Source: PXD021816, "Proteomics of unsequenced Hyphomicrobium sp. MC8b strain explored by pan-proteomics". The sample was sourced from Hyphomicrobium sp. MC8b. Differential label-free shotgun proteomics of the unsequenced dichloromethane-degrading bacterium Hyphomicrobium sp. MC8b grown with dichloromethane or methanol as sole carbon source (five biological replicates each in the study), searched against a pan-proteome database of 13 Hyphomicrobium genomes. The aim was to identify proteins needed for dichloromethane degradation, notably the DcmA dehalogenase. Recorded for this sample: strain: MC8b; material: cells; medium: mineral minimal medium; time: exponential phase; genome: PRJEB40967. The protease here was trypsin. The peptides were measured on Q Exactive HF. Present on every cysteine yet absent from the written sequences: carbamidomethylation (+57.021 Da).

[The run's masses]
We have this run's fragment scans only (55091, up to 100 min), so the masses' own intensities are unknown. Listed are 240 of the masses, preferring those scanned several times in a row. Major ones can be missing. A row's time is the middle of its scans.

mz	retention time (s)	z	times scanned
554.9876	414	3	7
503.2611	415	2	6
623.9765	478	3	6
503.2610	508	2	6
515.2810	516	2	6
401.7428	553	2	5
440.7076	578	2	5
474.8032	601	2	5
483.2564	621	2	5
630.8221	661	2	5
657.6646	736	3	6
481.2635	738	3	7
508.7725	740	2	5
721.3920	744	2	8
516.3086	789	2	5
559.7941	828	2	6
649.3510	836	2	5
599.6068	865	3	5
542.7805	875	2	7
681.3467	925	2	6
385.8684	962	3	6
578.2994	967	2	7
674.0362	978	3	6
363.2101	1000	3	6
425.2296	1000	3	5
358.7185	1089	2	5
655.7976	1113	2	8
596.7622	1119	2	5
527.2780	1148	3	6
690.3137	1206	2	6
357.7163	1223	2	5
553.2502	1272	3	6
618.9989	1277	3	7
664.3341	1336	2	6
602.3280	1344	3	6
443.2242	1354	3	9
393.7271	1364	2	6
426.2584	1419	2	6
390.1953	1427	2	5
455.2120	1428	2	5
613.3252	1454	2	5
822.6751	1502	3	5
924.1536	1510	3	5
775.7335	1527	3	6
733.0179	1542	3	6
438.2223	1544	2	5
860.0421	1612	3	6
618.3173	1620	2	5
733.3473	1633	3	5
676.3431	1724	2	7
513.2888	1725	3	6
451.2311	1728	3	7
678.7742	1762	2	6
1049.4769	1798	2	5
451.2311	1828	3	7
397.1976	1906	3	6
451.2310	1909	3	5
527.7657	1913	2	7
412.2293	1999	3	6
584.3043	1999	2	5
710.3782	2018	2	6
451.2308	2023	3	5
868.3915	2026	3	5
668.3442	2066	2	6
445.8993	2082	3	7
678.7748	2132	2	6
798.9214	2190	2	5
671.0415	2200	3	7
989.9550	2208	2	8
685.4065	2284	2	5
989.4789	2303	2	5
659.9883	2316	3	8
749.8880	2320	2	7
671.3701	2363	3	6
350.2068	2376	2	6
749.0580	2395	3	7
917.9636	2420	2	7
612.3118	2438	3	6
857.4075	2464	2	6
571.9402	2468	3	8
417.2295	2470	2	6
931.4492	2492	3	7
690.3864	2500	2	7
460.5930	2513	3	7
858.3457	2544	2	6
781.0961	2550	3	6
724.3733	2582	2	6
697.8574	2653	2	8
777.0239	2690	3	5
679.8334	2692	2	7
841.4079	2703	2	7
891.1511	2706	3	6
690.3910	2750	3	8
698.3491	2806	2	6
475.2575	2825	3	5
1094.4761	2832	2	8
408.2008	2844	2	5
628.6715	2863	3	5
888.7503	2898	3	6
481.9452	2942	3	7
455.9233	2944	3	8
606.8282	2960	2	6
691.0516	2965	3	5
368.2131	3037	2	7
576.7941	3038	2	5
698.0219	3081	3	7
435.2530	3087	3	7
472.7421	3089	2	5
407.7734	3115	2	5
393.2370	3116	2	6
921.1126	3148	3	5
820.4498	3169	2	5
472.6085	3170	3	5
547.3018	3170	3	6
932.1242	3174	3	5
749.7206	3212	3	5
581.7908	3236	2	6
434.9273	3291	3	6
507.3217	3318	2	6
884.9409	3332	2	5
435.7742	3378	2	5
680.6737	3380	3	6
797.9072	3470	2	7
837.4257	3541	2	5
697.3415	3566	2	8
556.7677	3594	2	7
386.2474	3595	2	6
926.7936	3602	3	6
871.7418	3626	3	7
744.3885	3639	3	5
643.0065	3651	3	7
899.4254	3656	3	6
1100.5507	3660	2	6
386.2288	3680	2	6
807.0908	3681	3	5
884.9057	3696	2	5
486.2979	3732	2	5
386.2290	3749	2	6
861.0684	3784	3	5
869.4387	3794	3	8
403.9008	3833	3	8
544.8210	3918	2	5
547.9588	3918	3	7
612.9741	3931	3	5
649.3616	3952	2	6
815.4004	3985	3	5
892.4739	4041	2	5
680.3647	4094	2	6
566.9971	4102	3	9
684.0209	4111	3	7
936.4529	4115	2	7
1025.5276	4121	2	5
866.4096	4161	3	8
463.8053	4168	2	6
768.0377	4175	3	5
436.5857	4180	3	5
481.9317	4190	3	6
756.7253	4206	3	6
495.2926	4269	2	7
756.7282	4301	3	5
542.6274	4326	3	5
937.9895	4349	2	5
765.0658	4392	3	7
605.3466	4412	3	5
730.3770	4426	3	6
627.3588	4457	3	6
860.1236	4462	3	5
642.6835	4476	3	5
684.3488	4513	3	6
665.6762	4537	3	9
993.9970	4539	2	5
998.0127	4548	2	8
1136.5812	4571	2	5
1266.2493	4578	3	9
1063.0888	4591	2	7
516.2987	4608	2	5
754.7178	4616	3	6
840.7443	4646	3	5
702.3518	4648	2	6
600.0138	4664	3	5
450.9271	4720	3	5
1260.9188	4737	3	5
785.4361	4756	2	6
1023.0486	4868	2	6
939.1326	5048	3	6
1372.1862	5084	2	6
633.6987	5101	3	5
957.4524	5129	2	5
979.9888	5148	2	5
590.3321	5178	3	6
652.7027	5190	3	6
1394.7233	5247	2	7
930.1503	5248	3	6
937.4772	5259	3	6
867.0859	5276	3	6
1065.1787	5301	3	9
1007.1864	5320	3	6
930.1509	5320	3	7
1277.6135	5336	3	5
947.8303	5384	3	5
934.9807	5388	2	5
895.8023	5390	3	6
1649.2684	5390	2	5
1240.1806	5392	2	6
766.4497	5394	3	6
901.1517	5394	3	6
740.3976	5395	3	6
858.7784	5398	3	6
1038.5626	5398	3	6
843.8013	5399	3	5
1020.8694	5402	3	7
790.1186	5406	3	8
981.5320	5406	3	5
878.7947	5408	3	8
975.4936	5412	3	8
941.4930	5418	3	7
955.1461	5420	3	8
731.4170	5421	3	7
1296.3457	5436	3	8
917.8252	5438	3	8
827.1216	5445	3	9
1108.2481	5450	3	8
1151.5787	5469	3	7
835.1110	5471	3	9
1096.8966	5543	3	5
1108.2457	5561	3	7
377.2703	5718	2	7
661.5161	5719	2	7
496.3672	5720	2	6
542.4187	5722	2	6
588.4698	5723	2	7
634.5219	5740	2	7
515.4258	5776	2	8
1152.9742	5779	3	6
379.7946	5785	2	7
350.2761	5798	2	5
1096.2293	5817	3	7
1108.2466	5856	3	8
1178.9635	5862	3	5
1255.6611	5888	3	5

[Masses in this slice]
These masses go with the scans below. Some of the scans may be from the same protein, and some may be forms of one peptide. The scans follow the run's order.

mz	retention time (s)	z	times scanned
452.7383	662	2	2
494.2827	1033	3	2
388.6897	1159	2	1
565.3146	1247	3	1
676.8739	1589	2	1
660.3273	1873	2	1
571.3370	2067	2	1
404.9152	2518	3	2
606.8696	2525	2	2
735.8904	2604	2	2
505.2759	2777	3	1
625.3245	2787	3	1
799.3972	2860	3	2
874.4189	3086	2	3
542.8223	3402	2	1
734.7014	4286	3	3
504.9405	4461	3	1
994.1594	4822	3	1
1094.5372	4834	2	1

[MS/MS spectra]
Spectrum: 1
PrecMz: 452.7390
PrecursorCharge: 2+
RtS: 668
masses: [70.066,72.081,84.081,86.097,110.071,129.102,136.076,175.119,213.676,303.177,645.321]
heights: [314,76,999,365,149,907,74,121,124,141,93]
Proposed peptide: KMGIGDGAR
Match confidence: 0.90
From: Sulfurtransferase (SAMN04488557_2105, A0A1I7NGG5, Hyphomicrobium facile)
Peak labels: 84.08 -> immonium K-NH3, 86.10 -> immonium L/I, 175.12 -> y1, 303.18 -> y3, 645.32 -> y7

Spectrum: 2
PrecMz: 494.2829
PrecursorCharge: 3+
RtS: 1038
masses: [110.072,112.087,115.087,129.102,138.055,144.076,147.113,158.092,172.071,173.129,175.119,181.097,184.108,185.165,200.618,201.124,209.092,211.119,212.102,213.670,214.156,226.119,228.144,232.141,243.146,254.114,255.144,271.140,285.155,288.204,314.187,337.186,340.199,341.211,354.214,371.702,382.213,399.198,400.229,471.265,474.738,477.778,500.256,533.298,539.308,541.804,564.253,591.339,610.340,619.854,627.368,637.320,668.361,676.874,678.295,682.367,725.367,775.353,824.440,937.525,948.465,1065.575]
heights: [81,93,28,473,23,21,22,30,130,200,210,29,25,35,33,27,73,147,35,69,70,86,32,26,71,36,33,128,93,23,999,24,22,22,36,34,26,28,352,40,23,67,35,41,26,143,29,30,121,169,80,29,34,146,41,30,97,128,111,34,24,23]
Proposed peptide: KNGVQLVDARPAGR
Match confidence: 0.99
From: Sulfurtransferase (SAMN04488557_2105, A0A1I7NGG5, Hyphomicrobium facile)
Peak labels: 112.09 -> immonium R-NH3, 144.08 -> internal NG-CO, 158.09 -> y1-NH3, 172.07 -> internal NG, 175.12 -> y1, 200.62 -> y4^2, 226.12 -> b2-NH3, 228.14 -> internal AR, 232.14 -> y2, 243.15 -> b2, 255.14 -> b5-H2O^2, 271.14 -> internal NGV, 285.16 -> internal GVQ, 314.19 -> y6^2, 371.70 -> y7^2, 382.21 -> b4-NH3, 399.20 -> internal NGVQ, 400.23 -> y4, 477.78 -> y9^2, 533.30 -> y10-NH3^2, 539.31 -> y5-NH3, 541.80 -> y10^2, 591.34 -> y11^2, 610.34 -> y6-NH3, 619.85 -> y12^2, 627.37 -> y6, 668.36 -> y13-NH3^2, 676.87 -> y13^2, 725.37 -> y7-NH3, 824.44 -> y8-NH3, 937.53 -> y9-NH3, 1065.58 -> y10-NH3

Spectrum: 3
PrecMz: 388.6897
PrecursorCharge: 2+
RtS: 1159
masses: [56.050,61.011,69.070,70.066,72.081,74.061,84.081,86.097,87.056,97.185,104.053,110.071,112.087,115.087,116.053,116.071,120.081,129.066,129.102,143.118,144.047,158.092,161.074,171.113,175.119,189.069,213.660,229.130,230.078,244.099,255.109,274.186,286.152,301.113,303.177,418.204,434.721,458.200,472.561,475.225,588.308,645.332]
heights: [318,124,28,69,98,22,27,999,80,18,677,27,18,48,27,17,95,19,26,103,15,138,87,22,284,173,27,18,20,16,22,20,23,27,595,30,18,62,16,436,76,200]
Against scan 1, this peptide measures about 128.10 Da lighter. Shared peaks include that scan's y1, y3 and y7.
Proposed peptide: MGIGDGAR
Match confidence: 0.98
From: Sulfurtransferase (SAMN04488557_2105, A0A1I7NGG5, Hyphomicrobium facile)
Peak labels: 86.10 -> immonium L/I, 104.05 -> immonium M, 112.09 -> immonium R-NH3, 129.07 -> internal GA, 143.12 -> internal GI-CO, 158.09 -> y1-NH3, 161.07 -> a2, 171.11 -> internal GI, 175.12 -> y1, 189.07 -> b2, 229.13 -> y2-NH3, 230.08 -> internal GDG, 286.15 -> y3-NH3, 301.11 -> internal GDGA, 303.18 -> y3, 418.20 -> y4, 458.20 -> y5-NH3, 475.23 -> y5, 588.31 -> y6, 645.33 -> y7

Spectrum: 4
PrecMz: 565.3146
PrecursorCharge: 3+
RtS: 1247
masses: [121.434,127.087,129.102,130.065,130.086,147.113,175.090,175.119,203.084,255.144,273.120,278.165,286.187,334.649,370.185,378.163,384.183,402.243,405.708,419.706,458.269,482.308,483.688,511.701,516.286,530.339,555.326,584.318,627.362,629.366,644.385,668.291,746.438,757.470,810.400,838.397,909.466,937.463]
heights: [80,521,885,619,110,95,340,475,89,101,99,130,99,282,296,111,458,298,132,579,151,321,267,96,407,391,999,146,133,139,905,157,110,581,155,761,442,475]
Proposed peptide: AMGHRDVAVLNGGLRK
Match confidence: 0.99
From: Sulfurtransferase (SAMN04488557_2105, A0A1I7NGG5, Hyphomicrobium facile)
Peak labels: 129.10 -> y1-H2O, 130.09 -> y1-NH3, 147.11 -> y1, 175.09 -> a2, 203.08 -> b2, 286.19 -> y2-NH3, 334.65 -> b6^2, 384.18 -> b7^2, 419.71 -> b8^2, 530.34 -> y5, 627.36 -> y6-NH3, 644.39 -> y6, 668.29 -> b6, 746.44 -> y14^2, 757.47 -> y7, 810.40 -> a8, 838.40 -> b8, 909.47 -> a9, 937.46 -> b9

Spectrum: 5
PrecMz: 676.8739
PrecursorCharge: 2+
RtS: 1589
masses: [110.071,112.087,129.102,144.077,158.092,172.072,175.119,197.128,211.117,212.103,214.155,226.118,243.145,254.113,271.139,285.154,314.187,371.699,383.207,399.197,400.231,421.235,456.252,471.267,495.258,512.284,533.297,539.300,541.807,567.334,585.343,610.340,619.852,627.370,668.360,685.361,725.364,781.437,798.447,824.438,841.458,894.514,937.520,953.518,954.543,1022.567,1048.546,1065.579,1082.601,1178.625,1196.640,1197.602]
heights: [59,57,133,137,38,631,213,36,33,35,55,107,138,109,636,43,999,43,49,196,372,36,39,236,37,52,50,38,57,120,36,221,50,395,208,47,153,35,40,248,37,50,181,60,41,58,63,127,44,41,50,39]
Compared with scan 2, this peptide measures about 128.09 Da lighter. Recurring here: that scan's y1, y4, y6, y6^2, y7^2, y10^2 and y12^2.
Proposed peptide: NGVQLVDARPAGR
Match confidence: 0.99
From: Sulfurtransferase (SAMN04488557_2105, A0A1I7NGG5, Hyphomicrobium facile)
Peak labels: 112.09 -> immonium R-NH3, 144.08 -> a2, 158.09 -> y1-NH3, 172.07 -> b2, 175.12 -> y1, 226.12 -> internal PAG, 243.15 -> a3, 254.11 -> b3-NH3, 271.14 -> b3, 285.15 -> internal GVQ, 314.19 -> y6^2, 371.70 -> y7^2, 383.21 -> y4-NH3, 399.20 -> b4, 400.23 -> y4, 421.24 -> y8^2, 495.26 -> b5-NH3, 512.28 -> b5, 533.30 -> y10-NH3^2, 539.30 -> y5-NH3, 541.81 -> y10^2, 610.34 -> y6-NH3, 619.85 -> y12^2, 627.37 -> y6, 668.36 -> precursor-NH3^2, 725.36 -> y7-NH3, 824.44 -> y8-NH3, 841.46 -> y8, 937.52 -> y9-NH3, 953.52 -> b9, 954.54 -> y9, 1065.58 -> y10-NH3, 1082.60 -> y10, 1178.63 -> b12

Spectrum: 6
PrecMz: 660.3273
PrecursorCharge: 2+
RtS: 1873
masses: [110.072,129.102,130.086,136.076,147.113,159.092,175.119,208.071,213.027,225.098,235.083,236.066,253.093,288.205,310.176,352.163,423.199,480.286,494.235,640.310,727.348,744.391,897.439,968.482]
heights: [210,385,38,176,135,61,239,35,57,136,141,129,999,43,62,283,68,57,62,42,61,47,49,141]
Proposed peptide: DHVAAVSCGLYK
Match confidence: 0.50
Other possibilities: DHVAAVSCGIYK [0.50]
I/L variants: identical fragment masses.
From: Ribonuclease PH (rph, A0A1I7NTC7, Hyphomicrobium facile)
Peak labels for the leading candidate: 110.07 -> immonium H, 129.10 -> y1-H2O, 130.09 -> y1-NH3, 136.08 -> immonium Y, 147.11 -> y1, 225.10 -> a2, 235.08 -> b2-H2O, 253.09 -> b2, 310.18 -> y2, 352.16 -> b3, 423.20 -> b4, 480.29 -> y4, 494.24 -> b5, 640.31 -> y5, 727.35 -> y6, 897.44 -> y8, 968.48 -> y9

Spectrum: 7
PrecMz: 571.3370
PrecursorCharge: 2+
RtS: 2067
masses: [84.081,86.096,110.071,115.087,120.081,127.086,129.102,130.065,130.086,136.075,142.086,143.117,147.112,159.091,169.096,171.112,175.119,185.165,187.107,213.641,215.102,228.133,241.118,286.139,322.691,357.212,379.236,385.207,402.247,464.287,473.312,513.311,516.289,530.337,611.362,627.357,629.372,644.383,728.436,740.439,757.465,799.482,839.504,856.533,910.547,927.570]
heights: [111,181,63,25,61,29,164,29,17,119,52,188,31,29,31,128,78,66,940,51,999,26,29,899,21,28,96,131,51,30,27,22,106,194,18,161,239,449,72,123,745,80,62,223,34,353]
Against scan 4, this peptide measures about 552.26 Da lighter. The peaks in common include that scan's y1, y5, y6 and y7. Shifted by that mass: scan 4's b8 to 286.14 (b3 here), b9 to 385.21 (b4 here).
Proposed peptide: DVAVLNGGLRK
Match confidence: 0.99
From: Sulfurtransferase (SAMN04488557_2105, A0A1I7NGG5, Hyphomicrobium facile)
Peak labels: 84.08 -> immonium K-NH3, 86.10 -> immonium L/I, 129.10 -> y1-H2O, 130.09 -> y1-NH3, 143.12 -> internal VA-CO, 147.11 -> y1, 171.11 -> internal VA, 187.11 -> a2, 215.10 -> b2, 228.13 -> internal LN, 286.14 -> b3, 322.69 -> y6^2, 357.21 -> a4, 379.24 -> y7^2, 385.21 -> b4, 464.29 -> y9^2, 513.31 -> y5-NH3, 530.34 -> y5, 627.36 -> y6-NH3, 644.38 -> y6, 740.44 -> y7-NH3, 757.47 -> y7, 839.50 -> y8-NH3, 856.53 -> y8, 910.55 -> y9-NH3, 927.57 -> y9

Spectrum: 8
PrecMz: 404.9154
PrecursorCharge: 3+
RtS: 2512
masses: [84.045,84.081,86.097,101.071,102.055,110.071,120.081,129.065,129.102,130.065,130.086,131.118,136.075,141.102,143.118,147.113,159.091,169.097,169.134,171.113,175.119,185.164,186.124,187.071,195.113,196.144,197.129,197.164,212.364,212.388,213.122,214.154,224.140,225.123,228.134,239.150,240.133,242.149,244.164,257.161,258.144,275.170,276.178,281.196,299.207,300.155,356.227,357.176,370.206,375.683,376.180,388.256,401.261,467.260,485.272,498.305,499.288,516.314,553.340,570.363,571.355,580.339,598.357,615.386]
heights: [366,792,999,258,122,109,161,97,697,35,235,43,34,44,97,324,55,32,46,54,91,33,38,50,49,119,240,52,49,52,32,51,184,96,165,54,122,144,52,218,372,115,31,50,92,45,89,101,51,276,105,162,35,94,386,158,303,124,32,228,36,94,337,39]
Proposed peptide: KGIGELVQLQK
Match confidence: 0.99
From: Ribonuclease PH (rph, A0A1I7NTC7, Hyphomicrobium facile)
Peak labels: 84.05 -> immonium E-H2O, 84.08 -> immonium K-NH3, 86.10 -> immonium L/I, 101.07 -> immonium Q, 102.06 -> immonium E, 129.10 -> y1-H2O, 130.09 -> y1-NH3, 141.10 -> b3-H2O^2, 147.11 -> y1, 169.10 -> b2-NH3, 186.12 -> b2, 228.13 -> internal GIG, 257.16 -> y2-H2O, 258.14 -> y2-NH3, 275.17 -> y2, 281.20 -> b3-H2O, 299.21 -> b3, 300.16 -> internal IGE, 356.23 -> b4, 357.18 -> internal GIGE, 370.21 -> internal QLQ, 388.26 -> y3, 467.26 -> b5-H2O, 485.27 -> b5, 498.31 -> y4-H2O, 499.29 -> y4-NH3, 516.31 -> y4, 570.36 -> a6, 580.34 -> b6-H2O, 598.36 -> b6, 615.39 -> y5

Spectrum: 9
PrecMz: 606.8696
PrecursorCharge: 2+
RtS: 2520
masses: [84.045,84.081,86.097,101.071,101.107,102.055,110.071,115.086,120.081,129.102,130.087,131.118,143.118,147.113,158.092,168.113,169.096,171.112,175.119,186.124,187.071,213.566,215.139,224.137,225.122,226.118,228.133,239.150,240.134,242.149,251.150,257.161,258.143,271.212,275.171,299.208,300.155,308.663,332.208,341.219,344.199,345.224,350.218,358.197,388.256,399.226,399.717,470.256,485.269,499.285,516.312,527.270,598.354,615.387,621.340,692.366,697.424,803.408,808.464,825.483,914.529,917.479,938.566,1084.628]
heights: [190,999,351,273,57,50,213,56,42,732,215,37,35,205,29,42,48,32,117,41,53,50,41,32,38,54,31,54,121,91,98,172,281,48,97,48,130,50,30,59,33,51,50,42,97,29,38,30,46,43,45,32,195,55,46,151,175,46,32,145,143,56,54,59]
The same neutral mass as scan 8, at another charge and at about the same time. The peaks in common include scan 8's b3, b5, b6, y1, y2, y3, y4 and y5.
Proposed peptide: KGIGELVQLQK
Match confidence: 0.99
From: Ribonuclease PH (rph, A0A1I7NTC7, Hyphomicrobium facile)
Peak labels: 84.05 -> immonium E-H2O, 84.08 -> immonium K-NH3, 86.10 -> immonium L/I, 101.07 -> immonium Q, 101.11 -> a1, 102.06 -> immonium E, 129.10 -> y1-H2O, 130.09 -> y1-NH3, 147.11 -> y1, 168.11 -> b2-H2O, 169.10 -> b2-NH3, 186.12 -> b2, 228.13 -> internal GIG, 257.16 -> y2-H2O, 258.14 -> y2-NH3, 271.21 -> a3, 275.17 -> y2, 299.21 -> b3, 300.16 -> internal IGE, 341.22 -> internal LVQ, 388.26 -> y3, 399.23 -> internal GELV, 485.27 -> b5, 499.29 -> y4-NH3, 516.31 -> y4, 598.35 -> b6, 615.39 -> y5, 697.42 -> b7, 825.48 -> b8, 914.53 -> y8, 938.57 -> b9, 1084.63 -> y10

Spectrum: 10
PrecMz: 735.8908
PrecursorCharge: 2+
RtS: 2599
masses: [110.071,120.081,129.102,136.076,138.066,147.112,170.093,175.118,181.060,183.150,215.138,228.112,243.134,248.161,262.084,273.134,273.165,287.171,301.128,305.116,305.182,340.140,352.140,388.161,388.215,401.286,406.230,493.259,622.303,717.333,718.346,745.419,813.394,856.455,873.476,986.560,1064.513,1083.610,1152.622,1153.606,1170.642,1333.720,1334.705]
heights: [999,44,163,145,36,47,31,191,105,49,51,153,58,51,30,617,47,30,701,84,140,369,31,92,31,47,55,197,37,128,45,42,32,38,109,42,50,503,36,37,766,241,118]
Proposed peptide: HYSPLQNTEIIR
Match confidence: 0.99
From: Sulfurtransferase (SAMN04488557_2105, A0A1I7NGG5, Hyphomicrobium facile)
Peak labels: 110.07 -> immonium H, 136.08 -> immonium Y, 175.12 -> y1, 215.14 -> internal EI-CO, 243.13 -> internal EI, 273.13 -> a2, 301.13 -> b2, 388.16 -> b3, 401.29 -> y3, 745.42 -> y6, 856.46 -> y7-NH3, 873.48 -> y7, 986.56 -> y8, 1083.61 -> y9, 1170.64 -> y10, 1333.72 -> y11

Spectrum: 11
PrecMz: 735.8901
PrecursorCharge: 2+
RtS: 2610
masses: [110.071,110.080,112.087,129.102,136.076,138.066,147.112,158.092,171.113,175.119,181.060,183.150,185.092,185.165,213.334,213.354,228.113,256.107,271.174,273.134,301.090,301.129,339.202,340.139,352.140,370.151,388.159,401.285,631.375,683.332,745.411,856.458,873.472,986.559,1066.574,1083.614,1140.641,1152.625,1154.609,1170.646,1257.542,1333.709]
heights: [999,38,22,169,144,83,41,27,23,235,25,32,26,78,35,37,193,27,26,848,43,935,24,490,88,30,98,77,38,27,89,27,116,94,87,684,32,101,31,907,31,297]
The same precursor as scan 10 and at about the same time. Recurring here: that scan's y1, y3, y6, y7, y8, y9, y10 and y11.
Proposed peptide: HYSPLQNTEIIR
Match confidence: 0.99
From: Sulfurtransferase (SAMN04488557_2105, A0A1I7NGG5, Hyphomicrobium facile)
Peak labels: 110.07 -> immonium H, 112.09 -> immonium R-NH3, 136.08 -> immonium Y, 158.09 -> y1-NH3, 175.12 -> y1, 185.09 -> internal SP, 271.17 -> y2-NH3, 273.13 -> a2, 301.13 -> b2, 339.20 -> internal PLQ, 370.15 -> b3-H2O, 388.16 -> b3, 401.29 -> y3, 631.38 -> y5, 683.33 -> internal PLQNTE, 745.41 -> y6, 856.46 -> y7-NH3, 873.47 -> y7, 986.56 -> y8, 1066.57 -> y9-NH3, 1083.61 -> y9, 1152.63 -> y10-H2O, 1170.65 -> y10, 1333.71 -> y11

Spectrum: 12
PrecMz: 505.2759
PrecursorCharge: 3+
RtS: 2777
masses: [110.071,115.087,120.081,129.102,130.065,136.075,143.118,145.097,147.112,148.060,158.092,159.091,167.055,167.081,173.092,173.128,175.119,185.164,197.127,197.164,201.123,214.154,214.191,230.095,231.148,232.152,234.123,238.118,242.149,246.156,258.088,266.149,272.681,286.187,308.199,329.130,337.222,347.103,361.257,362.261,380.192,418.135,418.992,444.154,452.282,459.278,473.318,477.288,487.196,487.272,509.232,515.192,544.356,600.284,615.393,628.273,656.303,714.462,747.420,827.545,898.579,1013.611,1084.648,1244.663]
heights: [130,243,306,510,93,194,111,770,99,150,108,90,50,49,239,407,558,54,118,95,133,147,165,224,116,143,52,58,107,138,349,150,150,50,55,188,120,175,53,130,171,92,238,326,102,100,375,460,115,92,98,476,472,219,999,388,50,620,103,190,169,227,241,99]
Proposed peptide: TGPCAEAIVAAGLKR
Match confidence: 0.99
Peak labels: 158.09 -> y1-NH3, 175.12 -> y1, 238.12 -> b3-H2O, 242.15 -> internal VAA, 272.68 -> y5^2, 286.19 -> y2-NH3, 308.20 -> y6^2, 329.13 -> internal PCA, 473.32 -> y4, 487.20 -> b5, 544.36 -> y5, 615.39 -> y6, 714.46 -> y7, 827.55 -> y8, 898.58 -> y9

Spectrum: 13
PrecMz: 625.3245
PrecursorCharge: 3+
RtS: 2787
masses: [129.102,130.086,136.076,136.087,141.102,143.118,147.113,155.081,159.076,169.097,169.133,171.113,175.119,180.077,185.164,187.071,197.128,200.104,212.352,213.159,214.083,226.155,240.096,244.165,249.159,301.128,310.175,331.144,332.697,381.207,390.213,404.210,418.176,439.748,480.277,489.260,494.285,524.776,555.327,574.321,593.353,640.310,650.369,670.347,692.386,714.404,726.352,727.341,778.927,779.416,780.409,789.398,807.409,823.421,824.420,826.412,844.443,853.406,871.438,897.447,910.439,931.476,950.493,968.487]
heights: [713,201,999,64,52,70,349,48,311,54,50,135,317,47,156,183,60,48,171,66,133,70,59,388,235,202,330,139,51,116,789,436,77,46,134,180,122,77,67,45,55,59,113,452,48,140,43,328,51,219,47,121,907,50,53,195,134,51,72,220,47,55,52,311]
Proposed peptide: DGVLRDHIAAVSCGLYK
Match confidence: 0.99
From: a variant or close relative of Ribonuclease PH (rph, A0A1I7NTC7, Hyphomicrobium facile)
Peak labels: 129.10 -> y1-H2O, 130.09 -> y1-NH3, 136.08 -> immonium Y, 147.11 -> y1, 310.18 -> y2, 331.14 -> internal CGL, 418.18 -> internal AVSC, 480.28 -> y4, 489.26 -> b9^2, 524.78 -> b10^2, 640.31 -> y5, 726.35 -> b14^2, 727.34 -> y6, 826.41 -> y7, 897.45 -> y8, 968.49 -> y9

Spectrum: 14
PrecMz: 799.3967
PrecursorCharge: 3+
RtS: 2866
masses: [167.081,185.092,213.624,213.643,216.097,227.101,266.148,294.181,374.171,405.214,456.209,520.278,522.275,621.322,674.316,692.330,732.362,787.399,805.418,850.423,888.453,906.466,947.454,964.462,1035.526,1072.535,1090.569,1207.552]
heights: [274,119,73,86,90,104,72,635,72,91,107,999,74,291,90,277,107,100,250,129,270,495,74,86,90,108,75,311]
Proposed peptide: unassigned

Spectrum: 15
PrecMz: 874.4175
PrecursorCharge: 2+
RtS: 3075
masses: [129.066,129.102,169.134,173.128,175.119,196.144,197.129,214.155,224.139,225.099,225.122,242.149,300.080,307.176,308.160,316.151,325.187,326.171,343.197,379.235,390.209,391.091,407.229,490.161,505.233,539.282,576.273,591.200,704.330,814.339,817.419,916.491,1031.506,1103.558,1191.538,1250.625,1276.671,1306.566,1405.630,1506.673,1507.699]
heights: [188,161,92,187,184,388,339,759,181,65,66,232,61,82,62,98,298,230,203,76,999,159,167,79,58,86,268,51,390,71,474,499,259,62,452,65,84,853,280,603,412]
Proposed peptide: QITVDCDVIQADGGTR
Match confidence: 0.99
From: Ribonuclease PH (rph, A0A1I7NTC7, Hyphomicrobium facile)
Peak labels: 175.12 -> y1, 214.16 -> a2, 224.14 -> b2-H2O, 225.12 -> b2-NH3, 242.15 -> b2, 316.15 -> internal TVD, 325.19 -> b3-H2O, 326.17 -> b3-NH3, 343.20 -> b3, 390.21 -> y4, 391.09 -> internal DCD, 490.16 -> internal VDCD, 505.23 -> y5, 539.28 -> b5-H2O, 576.27 -> y6, 704.33 -> y7, 814.34 -> b7-H2O, 817.42 -> y8, 916.49 -> y9, 1031.51 -> y10, 1191.54 -> y11, 1306.57 -> y12, 1405.63 -> y13, 1506.67 -> y14

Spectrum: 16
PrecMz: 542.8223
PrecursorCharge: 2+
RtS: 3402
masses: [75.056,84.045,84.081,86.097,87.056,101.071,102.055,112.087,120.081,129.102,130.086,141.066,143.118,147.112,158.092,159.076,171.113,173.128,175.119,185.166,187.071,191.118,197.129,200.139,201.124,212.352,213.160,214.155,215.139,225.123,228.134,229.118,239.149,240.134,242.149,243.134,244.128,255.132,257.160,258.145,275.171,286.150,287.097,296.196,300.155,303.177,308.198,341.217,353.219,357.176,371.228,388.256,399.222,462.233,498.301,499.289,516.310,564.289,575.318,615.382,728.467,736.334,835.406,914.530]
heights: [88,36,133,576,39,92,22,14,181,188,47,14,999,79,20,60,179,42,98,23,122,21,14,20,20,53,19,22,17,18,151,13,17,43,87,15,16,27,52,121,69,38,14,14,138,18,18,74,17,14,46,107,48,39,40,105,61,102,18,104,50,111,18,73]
Against scan 8, the neutral mass is about 128.09 Da lighter. The peaks in common include that scan's y1, y2, y3, y4 and y5. Shifted by that mass: that scan's b3 to 171.11 (b2 here), b4 to 228.13 (b3 here), b5 to 357.18 (b4 here).
Proposed peptide: GIGELVQLQK
Match confidence: 0.99
From: Ribonuclease PH (rph, A0A1I7NTC7, Hyphomicrobium facile)
Peak labels: 84.05 -> immonium E-H2O, 84.08 -> immonium K-NH3, 86.10 -> immonium L/I, 101.07 -> immonium Q, 102.06 -> immonium E, 129.10 -> y1-H2O, 130.09 -> y1-NH3, 143.12 -> a2, 147.11 -> y1, 159.08 -> internal GE-CO, 171.11 -> b2, 185.17 -> internal LV-CO, 187.07 -> internal GE, 200.14 -> a3, 213.16 -> internal LV, 214.16 -> internal QL-CO, 215.14 -> internal EL-CO, 225.12 -> internal EL-H2O, 228.13 -> b3, 242.15 -> internal QL, 243.13 -> internal EL, 257.16 -> y2-H2O, 258.15 -> y2-NH3, 275.17 -> y2, 300.16 -> internal IGE, 308.20 -> y5^2, 341.22 -> internal LVQ, 357.18 -> b4, 371.23 -> y3-NH3, 388.26 -> y3, 399.22 -> internal GELV, 498.30 -> y4-H2O, 499.29 -> y4-NH3, 516.31 -> y4, 615.38 -> y5, 728.47 -> y6, 914.53 -> y8
Probable co-eluting peptide: FAKDILTVGDNFQR (3+, m/z 541.95): 175.12 -> y1, 303.18 -> y2, 462.23 -> b4, 564.29 -> y4, 575.32 -> b5, 736.33 -> y6, 835.41 -> y7

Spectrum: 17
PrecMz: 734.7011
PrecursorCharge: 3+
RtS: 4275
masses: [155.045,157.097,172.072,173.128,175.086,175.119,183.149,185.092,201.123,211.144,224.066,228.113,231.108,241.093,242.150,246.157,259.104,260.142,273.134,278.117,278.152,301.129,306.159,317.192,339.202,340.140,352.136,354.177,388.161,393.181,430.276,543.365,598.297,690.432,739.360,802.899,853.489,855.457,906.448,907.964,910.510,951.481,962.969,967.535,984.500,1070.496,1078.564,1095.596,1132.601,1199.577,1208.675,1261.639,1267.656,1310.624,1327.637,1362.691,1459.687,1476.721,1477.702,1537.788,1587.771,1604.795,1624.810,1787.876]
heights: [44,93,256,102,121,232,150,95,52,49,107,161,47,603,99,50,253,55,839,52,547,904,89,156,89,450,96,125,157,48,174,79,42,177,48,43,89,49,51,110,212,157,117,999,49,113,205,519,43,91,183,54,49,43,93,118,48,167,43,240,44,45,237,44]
Proposed peptide: no confident match

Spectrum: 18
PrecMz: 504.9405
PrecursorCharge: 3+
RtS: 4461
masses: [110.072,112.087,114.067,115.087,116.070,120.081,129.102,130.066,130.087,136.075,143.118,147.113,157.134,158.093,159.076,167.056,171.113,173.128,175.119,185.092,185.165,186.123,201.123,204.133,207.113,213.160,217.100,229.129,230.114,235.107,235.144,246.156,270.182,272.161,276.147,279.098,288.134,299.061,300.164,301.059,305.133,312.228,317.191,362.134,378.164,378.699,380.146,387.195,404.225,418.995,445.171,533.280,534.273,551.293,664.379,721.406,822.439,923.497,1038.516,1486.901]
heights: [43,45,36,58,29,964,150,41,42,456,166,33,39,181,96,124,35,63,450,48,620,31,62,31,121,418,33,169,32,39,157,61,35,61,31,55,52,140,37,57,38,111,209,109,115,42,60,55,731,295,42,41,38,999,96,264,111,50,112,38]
Proposed peptide: IVVYDTTGIFSAAR
Match confidence: 0.99
From: Sulfurtransferase (SAMN04488557_2105, A0A1I7NGG5, Hyphomicrobium facile)
Peak labels: 112.09 -> immonium R-NH3, 120.08 -> immonium F, 136.08 -> immonium Y, 143.12 -> internal GI-CO, 158.09 -> y1-NH3, 159.08 -> internal TG, 171.11 -> internal GI, 175.12 -> y1, 185.17 -> a2, 207.11 -> internal FS-CO, 213.16 -> b2, 229.13 -> y2-NH3, 230.11 -> internal SAA, 235.11 -> internal FS, 246.16 -> y2, 272.16 -> internal TGI, 276.15 -> y5^2, 279.10 -> internal YD, 300.16 -> y3-NH3, 312.23 -> b3, 317.19 -> y3, 362.13 -> internal YDT-H2O, 378.16 -> internal VYD, 380.15 -> internal YDT, 387.20 -> y4-NH3, 404.23 -> y4, 533.28 -> y5-H2O, 534.27 -> y5-NH3, 551.29 -> y5, 664.38 -> y6, 721.41 -> y7, 822.44 -> y8, 923.50 -> y9, 1038.52 -> y10

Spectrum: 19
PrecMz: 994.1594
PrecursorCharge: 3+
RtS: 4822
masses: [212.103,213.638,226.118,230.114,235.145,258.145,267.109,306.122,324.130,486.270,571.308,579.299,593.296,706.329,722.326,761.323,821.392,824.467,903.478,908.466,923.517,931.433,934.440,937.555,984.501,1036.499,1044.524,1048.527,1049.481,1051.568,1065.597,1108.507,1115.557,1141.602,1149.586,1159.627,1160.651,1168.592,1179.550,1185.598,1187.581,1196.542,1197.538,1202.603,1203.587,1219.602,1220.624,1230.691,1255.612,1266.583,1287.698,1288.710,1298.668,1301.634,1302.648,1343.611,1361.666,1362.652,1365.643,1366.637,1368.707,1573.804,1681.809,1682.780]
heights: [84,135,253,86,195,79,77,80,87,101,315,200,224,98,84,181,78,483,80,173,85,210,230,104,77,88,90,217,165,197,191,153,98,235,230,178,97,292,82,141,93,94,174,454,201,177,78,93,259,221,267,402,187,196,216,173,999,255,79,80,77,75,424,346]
Proposed peptide: DAKKEYLAEHIPGALFFDIDDLSDEK picked at isotope +1
Match confidence: 0.90
From: Sulfurtransferase (SAMN04488557_2105, A0A1I7NGG5, Hyphomicrobium facile)
Peak labels: 258.15 -> y2-H2O, 593.30 -> b10^2, 706.33 -> y6, 934.44 -> y8, 1048.53 -> b9, 1049.48 -> y9, 1185.60 -> b10, 1196.54 -> y10, 1197.54 -> y10 isotope, 1298.67 -> b11, 1343.61 -> y11, 1681.81 -> y15

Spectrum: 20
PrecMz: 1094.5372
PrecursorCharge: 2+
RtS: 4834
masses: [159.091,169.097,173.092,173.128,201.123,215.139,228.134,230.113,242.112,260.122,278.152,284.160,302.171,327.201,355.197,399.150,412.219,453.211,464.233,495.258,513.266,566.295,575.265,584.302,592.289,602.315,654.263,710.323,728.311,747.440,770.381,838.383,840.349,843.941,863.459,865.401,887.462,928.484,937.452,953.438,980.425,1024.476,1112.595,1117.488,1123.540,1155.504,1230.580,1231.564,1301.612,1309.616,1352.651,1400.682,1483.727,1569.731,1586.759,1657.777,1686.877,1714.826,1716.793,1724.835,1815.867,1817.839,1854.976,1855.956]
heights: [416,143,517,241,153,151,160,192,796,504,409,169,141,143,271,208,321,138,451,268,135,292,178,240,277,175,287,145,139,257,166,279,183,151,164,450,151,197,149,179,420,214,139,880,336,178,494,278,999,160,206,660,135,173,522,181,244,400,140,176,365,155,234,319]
Proposed peptide: TASITGAWVALHDCIQWMK
Match confidence: 0.99
From: Ribonuclease PH (rph, A0A1I7NTC7, Hyphomicrobium facile)
Peak labels: 159.09 -> immonium W, 173.09 -> b2, 173.13 -> internal SI-CO, 201.12 -> internal SI, 215.14 -> internal IT, 230.11 -> internal TGA, 242.11 -> b3-H2O, 260.12 -> b3, 278.15 -> y2, 284.16 -> internal SIT-H2O, 302.17 -> internal SIT, 355.20 -> b4-H2O, 464.23 -> y3, 513.27 -> b6-H2O, 575.27 -> y4-NH3, 584.30 -> b7-H2O, 592.29 -> y4, 602.32 -> b7, 770.38 -> b8-H2O, 865.40 -> y6, 887.46 -> b9, 980.43 -> y7, 1117.49 -> y8, 1230.58 -> y9, 1301.61 -> y10, 1400.68 -> y11, 1569.73 -> y12-NH3, 1586.76 -> y12, 1657.78 -> y13, 1714.83 -> y14, 1724.84 -> b16, 1815.87 -> y15

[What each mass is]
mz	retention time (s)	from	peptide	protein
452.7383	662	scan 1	KMGIGDGAR	Sulfurtransferase (A0A1I7NGG5)
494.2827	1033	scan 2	KNGVQLVDARPAGR	Sulfurtransferase (A0A1I7NGG5)
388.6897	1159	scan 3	MGIGDGAR	Sulfurtransferase (A0A1I7NGG5)
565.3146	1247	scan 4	AMGHRDVAVLNGGLRK	Sulfurtransferase (A0A1I7NGG5)
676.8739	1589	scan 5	NGVQLVDARPAGR	Sulfurtransferase (A0A1I7NGG5)
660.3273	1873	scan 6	DHVAAVSCGLYK (I or L uncertain)	rph
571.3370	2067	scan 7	DVAVLNGGLRK	Sulfurtransferase (A0A1I7NGG5)
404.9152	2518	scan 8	KGIGELVQLQK	rph
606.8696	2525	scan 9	KGIGELVQLQK	rph
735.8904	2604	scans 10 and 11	HYSPLQNTEIIR	Sulfurtransferase (A0A1I7NGG5)
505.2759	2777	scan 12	TGPCAEAIVAAGLKR	-
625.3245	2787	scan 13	DGVLRDHIAAVSCGLYK	a variant or close relative of rph
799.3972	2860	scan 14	unknown	-
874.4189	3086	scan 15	QITVDCDVIQADGGTR	rph
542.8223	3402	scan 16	GIGELVQLQK	rph
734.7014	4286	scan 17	unknown	-
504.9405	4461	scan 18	IVVYDTTGIFSAAR	Sulfurtransferase (A0A1I7NGG5)
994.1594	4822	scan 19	DAKKEYLAEHIPGALFFDIDDLSDEK picked at isotope +1	Sulfurtransferase (A0A1I7NGG5)
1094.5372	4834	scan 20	TASITGAWVALHDCIQWMK	rph

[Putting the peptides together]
- Scans 1, 2, 3, 4, 5, 7, 10, 11, 18 and 19: 9 peptides of Sulfurtransferase (SAMN04488557_2105, A0A1I7NGG5, Hyphomicrobium facile). These scans cover residues 57-82, 101-123, 130-145, 165-176 and 187-200 of its 305 residues.
- Scans 6, 8, 9, 13, 15, 16 and 20: 6 peptides of Ribonuclease PH (rph, A0A1I7NTC7, Hyphomicrobium facile) or of its close relatives.